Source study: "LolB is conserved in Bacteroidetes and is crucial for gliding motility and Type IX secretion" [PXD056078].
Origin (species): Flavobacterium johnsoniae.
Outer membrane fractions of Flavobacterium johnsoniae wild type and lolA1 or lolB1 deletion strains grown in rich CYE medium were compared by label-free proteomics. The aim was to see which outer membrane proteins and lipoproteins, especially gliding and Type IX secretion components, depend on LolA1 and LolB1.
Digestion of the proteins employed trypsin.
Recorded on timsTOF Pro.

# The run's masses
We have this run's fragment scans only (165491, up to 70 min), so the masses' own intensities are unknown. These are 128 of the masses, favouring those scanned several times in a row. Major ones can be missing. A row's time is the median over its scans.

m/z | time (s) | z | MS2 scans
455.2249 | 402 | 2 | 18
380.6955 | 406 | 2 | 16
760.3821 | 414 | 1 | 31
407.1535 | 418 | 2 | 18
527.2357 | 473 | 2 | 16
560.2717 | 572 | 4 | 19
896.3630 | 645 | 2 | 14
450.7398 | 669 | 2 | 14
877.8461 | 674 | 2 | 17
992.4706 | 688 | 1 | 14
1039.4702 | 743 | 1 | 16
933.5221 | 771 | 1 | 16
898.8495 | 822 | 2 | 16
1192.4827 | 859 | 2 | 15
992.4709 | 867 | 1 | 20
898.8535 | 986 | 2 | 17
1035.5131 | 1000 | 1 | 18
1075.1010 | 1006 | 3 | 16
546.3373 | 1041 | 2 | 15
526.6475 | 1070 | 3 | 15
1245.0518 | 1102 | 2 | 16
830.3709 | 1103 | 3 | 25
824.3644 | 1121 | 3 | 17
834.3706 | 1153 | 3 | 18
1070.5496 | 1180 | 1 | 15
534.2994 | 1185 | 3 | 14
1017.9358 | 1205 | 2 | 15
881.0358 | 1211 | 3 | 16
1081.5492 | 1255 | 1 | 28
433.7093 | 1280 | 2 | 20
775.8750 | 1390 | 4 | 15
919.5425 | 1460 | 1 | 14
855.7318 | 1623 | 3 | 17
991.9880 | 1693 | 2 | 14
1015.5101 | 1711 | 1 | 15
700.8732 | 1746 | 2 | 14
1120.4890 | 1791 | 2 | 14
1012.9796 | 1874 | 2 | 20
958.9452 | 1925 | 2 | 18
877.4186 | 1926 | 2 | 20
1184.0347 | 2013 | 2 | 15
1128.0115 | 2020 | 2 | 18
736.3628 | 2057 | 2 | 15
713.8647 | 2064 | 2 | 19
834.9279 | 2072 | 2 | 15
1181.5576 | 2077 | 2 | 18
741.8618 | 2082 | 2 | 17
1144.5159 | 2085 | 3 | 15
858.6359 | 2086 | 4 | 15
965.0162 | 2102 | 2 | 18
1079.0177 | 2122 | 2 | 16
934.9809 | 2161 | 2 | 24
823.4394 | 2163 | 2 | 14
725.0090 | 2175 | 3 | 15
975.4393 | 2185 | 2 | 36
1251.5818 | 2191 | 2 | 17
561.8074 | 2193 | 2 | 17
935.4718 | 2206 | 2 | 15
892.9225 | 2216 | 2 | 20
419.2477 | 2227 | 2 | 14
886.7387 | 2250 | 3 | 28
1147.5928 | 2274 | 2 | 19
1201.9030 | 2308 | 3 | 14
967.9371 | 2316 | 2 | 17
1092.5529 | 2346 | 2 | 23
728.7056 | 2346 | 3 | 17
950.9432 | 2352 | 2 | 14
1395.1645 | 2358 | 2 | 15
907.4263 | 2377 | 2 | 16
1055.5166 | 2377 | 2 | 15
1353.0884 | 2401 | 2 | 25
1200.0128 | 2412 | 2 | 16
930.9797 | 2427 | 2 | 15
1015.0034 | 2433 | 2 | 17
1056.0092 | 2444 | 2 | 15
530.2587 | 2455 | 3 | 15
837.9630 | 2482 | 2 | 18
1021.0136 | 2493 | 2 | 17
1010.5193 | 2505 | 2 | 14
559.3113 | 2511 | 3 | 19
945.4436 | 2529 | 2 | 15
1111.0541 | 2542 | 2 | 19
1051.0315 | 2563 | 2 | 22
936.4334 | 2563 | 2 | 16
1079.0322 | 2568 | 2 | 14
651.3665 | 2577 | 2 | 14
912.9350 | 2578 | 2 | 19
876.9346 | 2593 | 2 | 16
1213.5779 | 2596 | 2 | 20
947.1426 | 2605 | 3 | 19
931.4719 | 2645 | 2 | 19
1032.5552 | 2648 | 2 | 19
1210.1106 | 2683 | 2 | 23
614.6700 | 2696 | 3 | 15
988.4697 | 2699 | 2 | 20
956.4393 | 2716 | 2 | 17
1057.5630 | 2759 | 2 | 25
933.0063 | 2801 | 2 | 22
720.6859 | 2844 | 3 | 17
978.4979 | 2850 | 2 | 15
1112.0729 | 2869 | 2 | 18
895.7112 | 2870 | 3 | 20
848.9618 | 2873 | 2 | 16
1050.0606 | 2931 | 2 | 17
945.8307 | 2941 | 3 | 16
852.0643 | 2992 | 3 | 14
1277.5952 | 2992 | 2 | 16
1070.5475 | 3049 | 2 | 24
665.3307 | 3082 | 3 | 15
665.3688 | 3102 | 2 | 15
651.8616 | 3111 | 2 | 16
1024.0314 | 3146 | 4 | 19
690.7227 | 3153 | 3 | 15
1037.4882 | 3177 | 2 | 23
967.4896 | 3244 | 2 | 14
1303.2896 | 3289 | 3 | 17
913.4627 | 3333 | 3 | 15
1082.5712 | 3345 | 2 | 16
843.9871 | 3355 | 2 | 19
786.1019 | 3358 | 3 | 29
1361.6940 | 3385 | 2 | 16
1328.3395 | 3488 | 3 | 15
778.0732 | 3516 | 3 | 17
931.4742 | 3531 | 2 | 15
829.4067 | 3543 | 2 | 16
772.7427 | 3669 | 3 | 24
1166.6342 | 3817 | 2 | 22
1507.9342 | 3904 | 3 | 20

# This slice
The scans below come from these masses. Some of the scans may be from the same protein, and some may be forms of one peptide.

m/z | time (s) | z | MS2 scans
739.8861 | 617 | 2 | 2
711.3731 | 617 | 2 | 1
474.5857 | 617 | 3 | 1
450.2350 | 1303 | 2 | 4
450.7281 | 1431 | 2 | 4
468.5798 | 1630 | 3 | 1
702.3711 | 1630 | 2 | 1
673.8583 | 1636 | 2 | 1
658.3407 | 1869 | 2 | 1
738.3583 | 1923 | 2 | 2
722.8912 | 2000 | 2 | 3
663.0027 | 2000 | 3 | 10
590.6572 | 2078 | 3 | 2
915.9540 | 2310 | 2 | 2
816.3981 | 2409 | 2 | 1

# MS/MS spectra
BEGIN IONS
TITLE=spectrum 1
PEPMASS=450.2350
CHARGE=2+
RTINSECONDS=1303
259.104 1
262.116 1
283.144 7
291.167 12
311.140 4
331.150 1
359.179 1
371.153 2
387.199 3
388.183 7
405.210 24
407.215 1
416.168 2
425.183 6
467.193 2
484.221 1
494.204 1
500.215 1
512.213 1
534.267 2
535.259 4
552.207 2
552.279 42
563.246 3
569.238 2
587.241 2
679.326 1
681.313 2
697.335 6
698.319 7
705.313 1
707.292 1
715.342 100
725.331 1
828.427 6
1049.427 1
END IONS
Putative IDs:
#1 AIYFNSGK - near certain
Source protein: OmpA/MotB domain protein (Fjoh_0697, A5FM39)
Identified fragments: NSG internal (259.10); YF-CO internal (283.14); y3+ (291.17); YF internal (311.14); y4-H2O+ (387.20); y4-NH3+ (388.18); y4+ (405.21); YFN internal (425.18); YFNS internal (512.21); y5-H2O+ (534.27); y5+ (552.28); y6-H2O+ (697.34); y6-NH3+ (698.32); y6+ (715.34); y7+ (828.43)

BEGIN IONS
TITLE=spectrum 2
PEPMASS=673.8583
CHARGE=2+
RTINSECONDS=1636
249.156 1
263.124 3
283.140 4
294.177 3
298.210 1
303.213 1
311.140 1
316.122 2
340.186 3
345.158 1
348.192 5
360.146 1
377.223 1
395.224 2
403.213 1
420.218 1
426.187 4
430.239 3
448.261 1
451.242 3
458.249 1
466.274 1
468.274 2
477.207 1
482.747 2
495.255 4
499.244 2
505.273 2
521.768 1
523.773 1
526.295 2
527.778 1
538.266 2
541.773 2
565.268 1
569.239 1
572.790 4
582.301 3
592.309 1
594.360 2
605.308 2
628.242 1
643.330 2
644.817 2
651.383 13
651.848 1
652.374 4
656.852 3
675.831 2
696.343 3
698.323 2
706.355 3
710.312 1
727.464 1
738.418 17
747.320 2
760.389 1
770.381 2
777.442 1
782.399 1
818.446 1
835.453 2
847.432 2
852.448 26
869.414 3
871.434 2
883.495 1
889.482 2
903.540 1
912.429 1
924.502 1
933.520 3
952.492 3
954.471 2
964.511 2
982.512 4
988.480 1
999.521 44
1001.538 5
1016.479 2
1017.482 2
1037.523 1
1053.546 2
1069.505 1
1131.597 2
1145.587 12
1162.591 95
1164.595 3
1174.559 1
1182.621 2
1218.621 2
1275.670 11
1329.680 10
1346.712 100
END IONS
Against scan 1, the neutral mass is about 447.25 Da heavier. Shifted by that mass: that scan's y3+ to 738.42 (y7+ here), y4+ to 852.45 (y8+ here), y5+ to 999.52 (y9+ here), y6+ to 1162.59 (y10+ here), y7+ to 1275.67 (y11+ here).
Putative IDs:
#1 AIYFNSGKATFK - near certain
Source protein: OmpA/MotB domain protein (Fjoh_0697, A5FM39)
Identified fragments: y2+ (294.18); YF internal (311.14); b3+ (348.19); y3-H2O+ (377.22); y3+ (395.22); y4-H2O+ (448.26); y4+ (466.27); b4+ (495.26); IYFN internal (538.27); y10-H2O++ (572.79); y5+ (594.36); y6+ (651.38); b6+ (696.34); y7+ (738.42); y8+ (852.45); b9+ (952.49); y9-NH3+ (982.51); y9+ (999.52); b10+ (1053.55); y10+ (1162.59); y11+ (1275.67); precursor+ (1346.71)

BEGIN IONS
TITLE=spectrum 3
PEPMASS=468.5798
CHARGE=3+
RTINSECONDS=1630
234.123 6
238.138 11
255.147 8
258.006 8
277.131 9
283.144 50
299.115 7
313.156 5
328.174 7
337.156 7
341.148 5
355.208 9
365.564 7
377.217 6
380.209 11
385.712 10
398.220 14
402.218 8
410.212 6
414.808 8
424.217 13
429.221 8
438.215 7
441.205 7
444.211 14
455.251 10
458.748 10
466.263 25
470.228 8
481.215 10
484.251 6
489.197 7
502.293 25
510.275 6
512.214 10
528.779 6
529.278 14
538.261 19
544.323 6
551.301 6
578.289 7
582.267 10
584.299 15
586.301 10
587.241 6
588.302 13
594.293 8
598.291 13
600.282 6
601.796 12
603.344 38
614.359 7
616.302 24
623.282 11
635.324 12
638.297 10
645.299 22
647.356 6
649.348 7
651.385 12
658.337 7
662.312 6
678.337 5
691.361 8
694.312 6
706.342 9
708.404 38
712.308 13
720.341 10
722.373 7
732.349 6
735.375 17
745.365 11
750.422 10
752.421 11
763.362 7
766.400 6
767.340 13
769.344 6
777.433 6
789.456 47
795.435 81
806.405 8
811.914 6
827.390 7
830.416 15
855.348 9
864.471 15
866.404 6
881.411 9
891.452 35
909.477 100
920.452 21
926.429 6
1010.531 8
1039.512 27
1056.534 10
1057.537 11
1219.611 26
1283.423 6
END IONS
Compared with scan 2, this peptide measures about 57.02 Da heavier. Recurring here: that scan's y4+. Shifted by that mass: scan 2's y5+ to 651.39, y6+ to 708.40, y7+ to 795.44, y8+ to 909.48, y9+ to 1056.53.
Putative IDs:
#1 AIYFNSGK[+57.0215]ATFK - very likely
Source protein: OmpA/MotB domain protein (Fjoh_0697, A5FM39)
Identified fragments: y3-H2O+ (377.22); y7++ (398.22); y8++ (455.25); y4+ (466.26); YFNS internal (512.21); y9++ (528.78); y10-NH3++ (601.80); y5+ (651.39); y11-NH3++ (658.34); b6-H2O+ (678.34); y6+ (708.40); y7-H2O+ (777.43); y7+ (795.44); y8-H2O+ (891.45); y8+ (909.48); b8-H2O+ (920.45); y9-NH3+ (1039.51); y9+ (1056.53); y9+ isotope (1057.54); y10+ (1219.61)

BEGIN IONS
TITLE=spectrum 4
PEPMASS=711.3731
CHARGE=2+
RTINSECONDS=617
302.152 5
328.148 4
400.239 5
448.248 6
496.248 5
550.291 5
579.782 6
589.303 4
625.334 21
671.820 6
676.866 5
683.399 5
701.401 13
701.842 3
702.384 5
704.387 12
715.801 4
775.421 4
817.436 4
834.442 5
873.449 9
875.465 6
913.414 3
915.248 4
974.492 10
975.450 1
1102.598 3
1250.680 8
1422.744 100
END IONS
Putative IDs:
#1 ATFKTGDKETPAR - very likely
Source protein: OmpA/MotB domain protein (Fjoh_0697, A5FM39)
Identified fragments: b3-H2O+ (302.15); b4+ (448.25); b11-H2O++ (579.78); b6-NH3+ (589.30); y11++ (625.33); y6-H2O+ (683.40); y6+ (701.40); precursor-H2O++ (702.38); y8+ (873.45); y9+ (974.49); y10+ (1102.60)

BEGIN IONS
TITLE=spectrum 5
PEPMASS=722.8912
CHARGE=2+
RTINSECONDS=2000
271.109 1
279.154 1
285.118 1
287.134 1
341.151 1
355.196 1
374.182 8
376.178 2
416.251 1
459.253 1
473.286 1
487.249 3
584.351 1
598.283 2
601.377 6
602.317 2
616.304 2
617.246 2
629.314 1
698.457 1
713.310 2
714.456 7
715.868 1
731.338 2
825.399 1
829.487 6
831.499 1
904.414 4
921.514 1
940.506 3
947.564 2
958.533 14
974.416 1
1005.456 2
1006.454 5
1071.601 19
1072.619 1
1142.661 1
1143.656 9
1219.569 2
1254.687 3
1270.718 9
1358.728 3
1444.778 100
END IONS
Putative IDs:
#1 SSQALEDLKVQAR - near certain
Source protein: OmpA/MotB domain protein (Fjoh_0697, A5FM39)
Identified fragments: b3-H2O+ (285.12); SQA internal (287.13); a5+ (459.25); y4+ (473.29); b5+ (487.25); y5-NH3+ (584.35); b6-H2O+ (598.28); y5+ (601.38); b6+ (616.30); b7-H2O+ (713.31); y6+ (714.46); y7+ (829.49); y8-H2O+ (940.51); y8+ (958.53); y9+ (1071.60); y10+ (1142.66); y11+ (1270.72); precursor+ (1444.78)

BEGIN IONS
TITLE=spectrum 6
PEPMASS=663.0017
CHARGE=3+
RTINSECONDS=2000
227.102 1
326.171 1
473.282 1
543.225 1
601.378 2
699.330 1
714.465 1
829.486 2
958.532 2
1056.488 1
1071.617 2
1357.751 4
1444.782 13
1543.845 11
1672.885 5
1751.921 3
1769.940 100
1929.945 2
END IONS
Compared with scan 5, the neutral mass is about 542.22 Da heavier. The peaks in common include scan 5's y4+, y5+, y6+, y7+, y8+ and y9+.
Putative IDs:
#1 GC[+57.0215]PEVSSQALEDLKVQAR - near certain
Source protein: OmpA/MotB domain protein (Fjoh_0697, A5FM39)
Identified fragments: PE internal (227.10); PEV internal (326.17); y4+ (473.28); b5+ (543.23); y5+ (601.38); y6+ (714.47); y7+ (829.49); y8+ (958.53); y9+ (1071.62); y12+ (1357.75); y13+ (1444.78); y14+ (1543.85); y15+ (1672.89); y16-H2O+ (1751.92); y16+ (1769.94); y17+ (1929.95)

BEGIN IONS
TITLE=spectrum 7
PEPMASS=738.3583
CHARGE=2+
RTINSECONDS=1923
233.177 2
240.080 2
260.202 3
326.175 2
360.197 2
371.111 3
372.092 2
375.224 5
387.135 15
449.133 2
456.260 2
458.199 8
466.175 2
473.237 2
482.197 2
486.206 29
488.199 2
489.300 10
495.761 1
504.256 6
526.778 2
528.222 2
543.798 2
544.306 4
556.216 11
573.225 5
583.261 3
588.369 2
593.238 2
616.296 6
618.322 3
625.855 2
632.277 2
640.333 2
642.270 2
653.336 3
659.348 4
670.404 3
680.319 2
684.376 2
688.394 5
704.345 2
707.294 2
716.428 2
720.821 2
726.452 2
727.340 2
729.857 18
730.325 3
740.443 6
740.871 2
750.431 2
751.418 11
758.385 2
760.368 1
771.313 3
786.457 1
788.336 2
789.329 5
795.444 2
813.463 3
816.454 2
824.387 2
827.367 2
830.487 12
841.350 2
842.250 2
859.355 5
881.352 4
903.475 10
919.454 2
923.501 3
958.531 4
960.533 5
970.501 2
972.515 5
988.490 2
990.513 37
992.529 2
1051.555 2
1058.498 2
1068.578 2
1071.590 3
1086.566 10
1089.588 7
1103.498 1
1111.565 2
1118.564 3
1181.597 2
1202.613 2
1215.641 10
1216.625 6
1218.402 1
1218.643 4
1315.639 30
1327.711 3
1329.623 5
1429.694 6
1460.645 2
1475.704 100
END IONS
Putative IDs:
#1 C[+57.0215]PEVSSQALEDLK - near certain
Source protein: OmpA/MotB domain protein (Fjoh_0697, A5FM39)
Identified fragments: b2-H2O+ (240.08); y2+ (260.20); PEV internal (326.18); y3+ (375.22); b3+ (387.14); b4+ (486.21); y9++ (495.76); b5+ (573.23); b6-H2O+ (642.27); y6+ (688.39); precursor-NH3++ (729.86); b7-NH3+ (771.31); b7+ (788.34); y7+ (816.45); b8-H2O+ (841.35); b8+ (859.36); y8+ (903.48); y9-H2O+ (972.52); y9+ (990.51); y10-H2O+ (1071.59); y10+ (1089.59); y11+ (1218.64); b12+ (1329.62)

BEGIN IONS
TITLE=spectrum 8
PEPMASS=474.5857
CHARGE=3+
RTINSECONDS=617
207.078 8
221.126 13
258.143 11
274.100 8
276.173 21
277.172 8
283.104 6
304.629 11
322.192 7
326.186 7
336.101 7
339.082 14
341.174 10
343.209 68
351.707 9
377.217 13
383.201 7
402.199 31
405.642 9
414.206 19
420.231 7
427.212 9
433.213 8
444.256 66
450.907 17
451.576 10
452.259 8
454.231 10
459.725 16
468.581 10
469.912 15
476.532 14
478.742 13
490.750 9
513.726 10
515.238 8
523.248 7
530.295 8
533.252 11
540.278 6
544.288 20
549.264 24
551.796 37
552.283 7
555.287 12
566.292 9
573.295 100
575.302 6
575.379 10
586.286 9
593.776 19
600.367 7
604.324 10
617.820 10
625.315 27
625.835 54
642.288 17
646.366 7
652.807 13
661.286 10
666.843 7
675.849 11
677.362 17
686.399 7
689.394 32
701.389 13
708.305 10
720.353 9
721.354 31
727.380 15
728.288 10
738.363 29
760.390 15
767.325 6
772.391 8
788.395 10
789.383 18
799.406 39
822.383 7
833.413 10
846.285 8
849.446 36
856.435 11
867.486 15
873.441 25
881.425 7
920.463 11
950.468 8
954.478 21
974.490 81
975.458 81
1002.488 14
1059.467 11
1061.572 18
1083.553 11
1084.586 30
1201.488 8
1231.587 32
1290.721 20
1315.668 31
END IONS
The same neutral mass as scan 4, in a different charge state and at about the same time. The peaks in common include scan 4's y6+, y8+ and y9+.
Putative IDs:
#1 ATFKTGDKETPAR - near certain
Source protein: OmpA/MotB domain protein (Fjoh_0697, A5FM39)
Identified fragments: y3-NH3+ (326.19); y3+ (343.21); TFK internal (377.22); KTGD internal (402.20); y4+ (444.26); y12+++ (450.91); precursor-H2O+++ (468.58); y9-H2O++ (478.74); y10++ (551.80); y5-H2O+ (555.29); y5+ (573.30); y12-H2O++ (666.84); y12++ (675.85); y6+ (701.39); b7+ (721.35); b8+ (849.45); y8+ (873.44); y9+ (974.49)

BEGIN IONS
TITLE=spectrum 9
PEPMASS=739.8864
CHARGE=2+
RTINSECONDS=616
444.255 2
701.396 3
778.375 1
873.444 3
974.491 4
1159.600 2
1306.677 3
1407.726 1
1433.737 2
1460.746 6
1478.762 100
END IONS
Putative IDs:
#1 ATFK[+57.0215]TGDKETPAR - toss-up
Source protein: OmpA/MotB domain protein (Fjoh_0697, A5FM39), if the peptide is right
Identified fragments: y4+ (444.26); y6+ (701.40); b7+ (778.38); y8+ (873.44); y9+ (974.49); y10+ (1159.60); y11+ (1306.68); y12+ (1407.73); precursor+ (1478.76)

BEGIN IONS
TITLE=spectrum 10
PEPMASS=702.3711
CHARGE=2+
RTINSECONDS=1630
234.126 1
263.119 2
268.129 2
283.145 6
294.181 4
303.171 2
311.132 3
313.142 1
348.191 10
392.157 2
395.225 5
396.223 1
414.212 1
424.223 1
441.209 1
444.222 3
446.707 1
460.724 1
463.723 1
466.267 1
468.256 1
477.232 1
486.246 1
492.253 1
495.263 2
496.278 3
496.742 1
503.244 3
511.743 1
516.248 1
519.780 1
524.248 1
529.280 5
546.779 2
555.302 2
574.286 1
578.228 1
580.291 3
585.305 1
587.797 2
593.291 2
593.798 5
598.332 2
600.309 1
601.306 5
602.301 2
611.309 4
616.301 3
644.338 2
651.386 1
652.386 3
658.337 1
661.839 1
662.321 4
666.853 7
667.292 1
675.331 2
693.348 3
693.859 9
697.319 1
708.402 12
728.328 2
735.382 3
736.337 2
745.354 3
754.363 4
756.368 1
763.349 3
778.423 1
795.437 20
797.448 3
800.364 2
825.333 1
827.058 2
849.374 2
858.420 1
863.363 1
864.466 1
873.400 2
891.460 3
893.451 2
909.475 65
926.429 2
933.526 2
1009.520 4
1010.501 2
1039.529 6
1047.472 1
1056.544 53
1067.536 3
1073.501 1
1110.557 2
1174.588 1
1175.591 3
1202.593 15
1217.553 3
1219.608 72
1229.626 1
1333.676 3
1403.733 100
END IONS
Same neutral mass as scan 3, at another charge and at about the same time. Shared peaks include scan 3's y4+, y5+, y6+, y7+, y8+, y9+ and y10+.
Putative IDs:
#1 AIYFNSGK[+57.0215]ATFK - very likely
Source protein: OmpA/MotB domain protein (Fjoh_0697, A5FM39)
Identified fragments: y2+ (294.18); b3+ (348.19); y3+ (395.23); IYF internal (424.22); NSGK[+57.0215] internal (444.22); y4+ (466.27); b4+ (495.26); b9-NH3++ (496.74); y9-H2O++ (519.78); b10-H2O++ (546.78); y10-H2O++ (601.31); y5+ (651.39); y11-NH3++ (658.34); y11++ (666.85); precursor-NH3++ (693.86); y6+ (708.40); b7-NH3+ (736.34); y7+ (795.44); y8-H2O+ (891.46); y8+ (909.48); b9+ (1009.52); y9-NH3+ (1039.53); y9+ (1056.54); b10+ (1110.56); y10-NH3+ (1202.59); y10+ (1219.61); precursor+ (1403.73)

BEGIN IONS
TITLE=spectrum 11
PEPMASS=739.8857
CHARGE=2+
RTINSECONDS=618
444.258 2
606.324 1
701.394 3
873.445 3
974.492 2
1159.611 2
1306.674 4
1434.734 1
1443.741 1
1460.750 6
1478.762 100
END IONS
Putative IDs:
#1 ATFK[+57.0215]TGDKETPAR - toss-up
Source protein: OmpA/MotB domain protein (Fjoh_0697, A5FM39), if the peptide is right
Identified fragments: y4+ (444.26); b5+ (606.32); y6+ (701.39); y8+ (873.45); y9+ (974.49); y10+ (1159.61); y11+ (1306.67); precursor+ (1478.76)

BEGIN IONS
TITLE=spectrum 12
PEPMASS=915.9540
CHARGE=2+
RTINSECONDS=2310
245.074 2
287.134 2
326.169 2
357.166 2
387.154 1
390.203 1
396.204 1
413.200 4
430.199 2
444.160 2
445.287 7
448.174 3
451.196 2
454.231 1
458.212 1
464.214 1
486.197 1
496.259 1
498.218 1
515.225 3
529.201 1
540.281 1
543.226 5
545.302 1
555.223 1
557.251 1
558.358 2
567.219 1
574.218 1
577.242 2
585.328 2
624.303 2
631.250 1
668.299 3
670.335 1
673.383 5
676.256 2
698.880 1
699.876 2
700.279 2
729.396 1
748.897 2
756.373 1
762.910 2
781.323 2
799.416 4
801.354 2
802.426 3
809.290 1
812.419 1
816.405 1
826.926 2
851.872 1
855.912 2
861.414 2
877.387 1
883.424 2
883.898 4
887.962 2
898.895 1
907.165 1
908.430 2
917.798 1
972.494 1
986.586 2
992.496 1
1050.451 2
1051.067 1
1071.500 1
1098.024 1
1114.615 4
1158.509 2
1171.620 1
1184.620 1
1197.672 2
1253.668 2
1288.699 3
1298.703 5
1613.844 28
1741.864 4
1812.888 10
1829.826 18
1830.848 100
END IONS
Compared with scan 6, this peptide measures about 156.09 Da lighter. Shared peaks include scan 6's b5+. Shifted by that mass: that scan's y7+ to 673.38 (y6+ here), y8+ to 802.43 (y7+ here), y13+ to 1288.70 (y12+ here), y16+ to 1613.84 (y15+ here).
Putative IDs:
#1 GC[+57.0215]PEVSSQALEDLKVQA - near certain
Source protein: OmpA/MotB domain protein (Fjoh_0697, A5FM39)
Identified fragments: b4+ (444.16); b5+ (543.23); y5+ (558.36); y6+ (673.38); y7+ (802.43); y10+ (1114.62); b11+ (1158.51); y11-NH3+ (1184.62); y12+ (1288.70); y15+ (1613.84); b16+ (1741.86)

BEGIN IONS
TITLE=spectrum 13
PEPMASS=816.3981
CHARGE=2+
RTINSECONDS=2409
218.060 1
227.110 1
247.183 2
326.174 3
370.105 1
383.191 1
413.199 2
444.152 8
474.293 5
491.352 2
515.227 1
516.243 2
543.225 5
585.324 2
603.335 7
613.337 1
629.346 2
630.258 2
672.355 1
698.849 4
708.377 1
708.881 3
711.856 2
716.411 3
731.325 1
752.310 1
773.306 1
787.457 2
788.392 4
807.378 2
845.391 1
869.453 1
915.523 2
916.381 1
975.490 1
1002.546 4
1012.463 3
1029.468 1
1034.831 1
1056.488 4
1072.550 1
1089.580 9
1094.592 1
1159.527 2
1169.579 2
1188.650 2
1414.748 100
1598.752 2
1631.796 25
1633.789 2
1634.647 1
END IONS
Relative to scan 12, the neutral mass is about 199.11 Da lighter. Recurring here: scan 12's b4+ and b5+. Shifted by that mass: scan 12's y10+ to 915.52 (y8+ here), y12+ to 1089.58 (y10+ here), y15+ to 1414.75 (y13+ here).
Putative IDs:
#1 GC[+57.0215]PEVSSQALEDLKV - near certain
Source protein: OmpA/MotB domain protein (Fjoh_0697, A5FM39)
Identified fragments: b2+ (218.06); PEV internal (326.17); b4+ (444.15); y4+ (474.29); a5+ (515.23); b5+ (543.23); y5-H2O+ (585.32); y5+ (603.34); b6+ (630.26); y6+ (716.41); y7+ (787.46); y8+ (915.52); b9+ (916.38); y9+ (1002.55); b10+ (1029.47); y10-NH3+ (1072.55); y10+ (1089.58); y11+ (1188.65); y13+ (1414.75); precursor+ (1631.80)

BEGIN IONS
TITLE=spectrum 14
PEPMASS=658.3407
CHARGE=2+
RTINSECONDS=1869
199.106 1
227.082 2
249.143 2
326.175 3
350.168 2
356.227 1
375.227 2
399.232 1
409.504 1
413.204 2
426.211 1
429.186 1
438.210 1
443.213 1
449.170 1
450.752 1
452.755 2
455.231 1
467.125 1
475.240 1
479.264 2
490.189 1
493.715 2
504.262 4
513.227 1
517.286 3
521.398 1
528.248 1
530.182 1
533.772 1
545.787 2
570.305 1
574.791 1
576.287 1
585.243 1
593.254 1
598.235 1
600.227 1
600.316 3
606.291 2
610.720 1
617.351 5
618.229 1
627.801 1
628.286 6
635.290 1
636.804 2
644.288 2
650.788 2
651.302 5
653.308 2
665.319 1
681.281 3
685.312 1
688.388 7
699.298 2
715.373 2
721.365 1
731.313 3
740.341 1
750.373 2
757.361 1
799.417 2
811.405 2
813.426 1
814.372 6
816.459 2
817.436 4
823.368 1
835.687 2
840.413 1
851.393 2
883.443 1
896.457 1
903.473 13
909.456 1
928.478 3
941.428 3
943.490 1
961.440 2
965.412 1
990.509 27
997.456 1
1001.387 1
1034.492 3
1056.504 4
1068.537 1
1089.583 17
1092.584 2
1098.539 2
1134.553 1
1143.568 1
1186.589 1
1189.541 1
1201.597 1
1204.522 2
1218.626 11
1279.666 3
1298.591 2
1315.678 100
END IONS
Compared with scan 7, this peptide measures about 160.04 Da lighter. The peaks in common include scan 7's y3+, y6+, y7+, y8+, y9+, y10+ and y11+. Shifted by that mass: scan 7's b4+ to 326.18 (b3+ here), b7+ to 628.29 (b6+ here).
Putative IDs:
#1 PEVSSQALEDLK - near certain
Source protein: OmpA/MotB domain protein (Fjoh_0697, A5FM39)
Identified fragments: a2+ (199.11); b3+ (326.18); y3+ (375.23); b4+ (413.20); y4+ (504.26); y5-NH3+ (600.32); y5+ (617.35); b6+ (628.29); y6+ (688.39); y7-NH3+ (799.42); y7+ (816.46); y8+ (903.47); y9+ (990.51); b10+ (1056.50); y10+ (1089.58); y11-NH3+ (1201.60); y11+ (1218.63); precursor+ (1315.68)

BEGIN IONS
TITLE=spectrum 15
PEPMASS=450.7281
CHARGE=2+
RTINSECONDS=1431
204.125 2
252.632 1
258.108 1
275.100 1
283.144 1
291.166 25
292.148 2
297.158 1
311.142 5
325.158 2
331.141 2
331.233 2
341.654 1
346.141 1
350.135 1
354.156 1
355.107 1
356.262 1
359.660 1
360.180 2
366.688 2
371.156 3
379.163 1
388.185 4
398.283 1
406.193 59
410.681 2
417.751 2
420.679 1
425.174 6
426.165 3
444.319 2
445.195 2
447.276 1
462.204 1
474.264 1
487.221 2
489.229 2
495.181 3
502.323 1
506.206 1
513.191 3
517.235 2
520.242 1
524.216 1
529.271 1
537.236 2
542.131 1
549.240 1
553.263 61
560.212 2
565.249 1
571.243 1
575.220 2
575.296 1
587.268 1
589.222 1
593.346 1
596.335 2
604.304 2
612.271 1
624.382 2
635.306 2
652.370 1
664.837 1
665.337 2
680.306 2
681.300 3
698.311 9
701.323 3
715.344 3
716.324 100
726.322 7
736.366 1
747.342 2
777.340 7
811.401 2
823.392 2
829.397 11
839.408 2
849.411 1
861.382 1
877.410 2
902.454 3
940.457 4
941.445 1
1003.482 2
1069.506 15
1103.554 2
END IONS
Against scan 1, this peptide measures about 0.99 Da heavier. The peaks in common include scan 1's y3+. Shifted by that mass: scan 1's y4+ to 406.19, y5+ to 553.26, y6+ to 716.32.
Putative IDs:
#1 AIYFN[+0.9840]SGK - near certain
Source protein: OmpA/MotB domain protein (Fjoh_0697, A5FM39)
Identified fragments: y3+ (291.17); FN[+0.9840]S internal (350.14); y4-H2O+ (388.19); y4+ (406.19); YFN[+0.9840] internal (426.17); y5+ (553.26); y6-H2O+ (698.31); y6+ (716.32); y7-H2O+ (811.40)

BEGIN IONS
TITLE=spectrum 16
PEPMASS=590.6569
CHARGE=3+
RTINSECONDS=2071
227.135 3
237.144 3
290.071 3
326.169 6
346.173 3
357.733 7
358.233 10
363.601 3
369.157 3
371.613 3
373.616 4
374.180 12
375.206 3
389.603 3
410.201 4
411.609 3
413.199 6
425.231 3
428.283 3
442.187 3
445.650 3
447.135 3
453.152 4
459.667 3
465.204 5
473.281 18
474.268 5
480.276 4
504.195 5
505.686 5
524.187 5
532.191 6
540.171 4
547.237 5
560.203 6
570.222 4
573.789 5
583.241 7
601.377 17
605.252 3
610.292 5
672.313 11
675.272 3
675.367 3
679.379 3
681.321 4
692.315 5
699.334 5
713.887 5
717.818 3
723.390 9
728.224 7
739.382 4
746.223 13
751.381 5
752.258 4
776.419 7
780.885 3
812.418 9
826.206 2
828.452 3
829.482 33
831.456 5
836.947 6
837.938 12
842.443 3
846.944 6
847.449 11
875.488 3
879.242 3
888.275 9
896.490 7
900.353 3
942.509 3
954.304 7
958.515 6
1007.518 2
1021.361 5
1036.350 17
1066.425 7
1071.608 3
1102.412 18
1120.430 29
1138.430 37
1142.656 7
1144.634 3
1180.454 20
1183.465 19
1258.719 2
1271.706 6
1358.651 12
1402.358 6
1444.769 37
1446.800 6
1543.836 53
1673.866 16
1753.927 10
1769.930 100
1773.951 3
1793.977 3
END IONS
Against scan 6, the neutral mass is about 217.03 Da lighter. The peaks in common include scan 6's y4+, y5+, y7+, y8+, y9+, y13+ and y14+.
Putative IDs:
#1 PEVSSQALEDLKVQAR - near certain
Source protein: OmpA/MotB domain protein (Fjoh_0697, A5FM39)
Identified fragments: y4++ (237.14); b3+ (326.17); y6++ (357.73); b4+ (413.20); y4+ (473.28); y5+ (601.38); b6-H2O+ (610.29); y12++ (679.38); b7-H2O+ (681.32); b7+ (699.33); y13-H2O++ (713.89); b8+ (812.42); y7+ (829.48); y15++ (836.95); y8+ (958.52); y9+ (1071.61); y10+ (1142.66); y13+ (1444.77); y14+ (1543.84); precursor+ (1769.93)

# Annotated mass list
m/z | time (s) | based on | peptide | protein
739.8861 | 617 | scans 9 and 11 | ATFK[+57.0215]TGDKETPAR (only a guess) | OmpA/MotB domain protein (A5FM39), if the peptide is right
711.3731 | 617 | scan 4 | ATFKTGDKETPAR | OmpA/MotB domain protein (A5FM39)
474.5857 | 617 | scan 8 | ATFKTGDKETPAR | OmpA/MotB domain protein (A5FM39)
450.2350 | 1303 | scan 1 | AIYFNSGK | OmpA/MotB domain protein (A5FM39)
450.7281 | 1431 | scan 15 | AIYFN[+0.9840]SGK | OmpA/MotB domain protein (A5FM39)
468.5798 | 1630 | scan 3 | AIYFNSGK[+57.0215]ATFK | OmpA/MotB domain protein (A5FM39)
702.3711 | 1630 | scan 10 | AIYFNSGK[+57.0215]ATFK | OmpA/MotB domain protein (A5FM39)
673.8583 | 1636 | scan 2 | AIYFNSGKATFK | OmpA/MotB domain protein (A5FM39)
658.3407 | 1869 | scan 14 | PEVSSQALEDLK | OmpA/MotB domain protein (A5FM39)
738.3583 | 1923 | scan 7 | C[+57.0215]PEVSSQALEDLK | OmpA/MotB domain protein (A5FM39)
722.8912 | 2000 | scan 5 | SSQALEDLKVQAR | OmpA/MotB domain protein (A5FM39)
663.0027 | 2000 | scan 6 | GC[+57.0215]PEVSSQALEDLKVQAR | OmpA/MotB domain protein (A5FM39)
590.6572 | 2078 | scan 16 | PEVSSQALEDLKVQAR | OmpA/MotB domain protein (A5FM39)
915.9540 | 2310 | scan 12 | GC[+57.0215]PEVSSQALEDLKVQA | OmpA/MotB domain protein (A5FM39)
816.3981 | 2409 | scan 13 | GC[+57.0215]PEVSSQALEDLKV | OmpA/MotB domain protein (A5FM39)

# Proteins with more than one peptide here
- Scans 1, 2, 3, 4, 5, 6, 7, 8, 10, 12, 13, 14, 15 and 16: 10 peptides of OmpA/MotB domain protein (Fjoh_0697, A5FM39). These scans cover residues 354-392 of its 487 residues. Scans 9 and 11 may belong here too.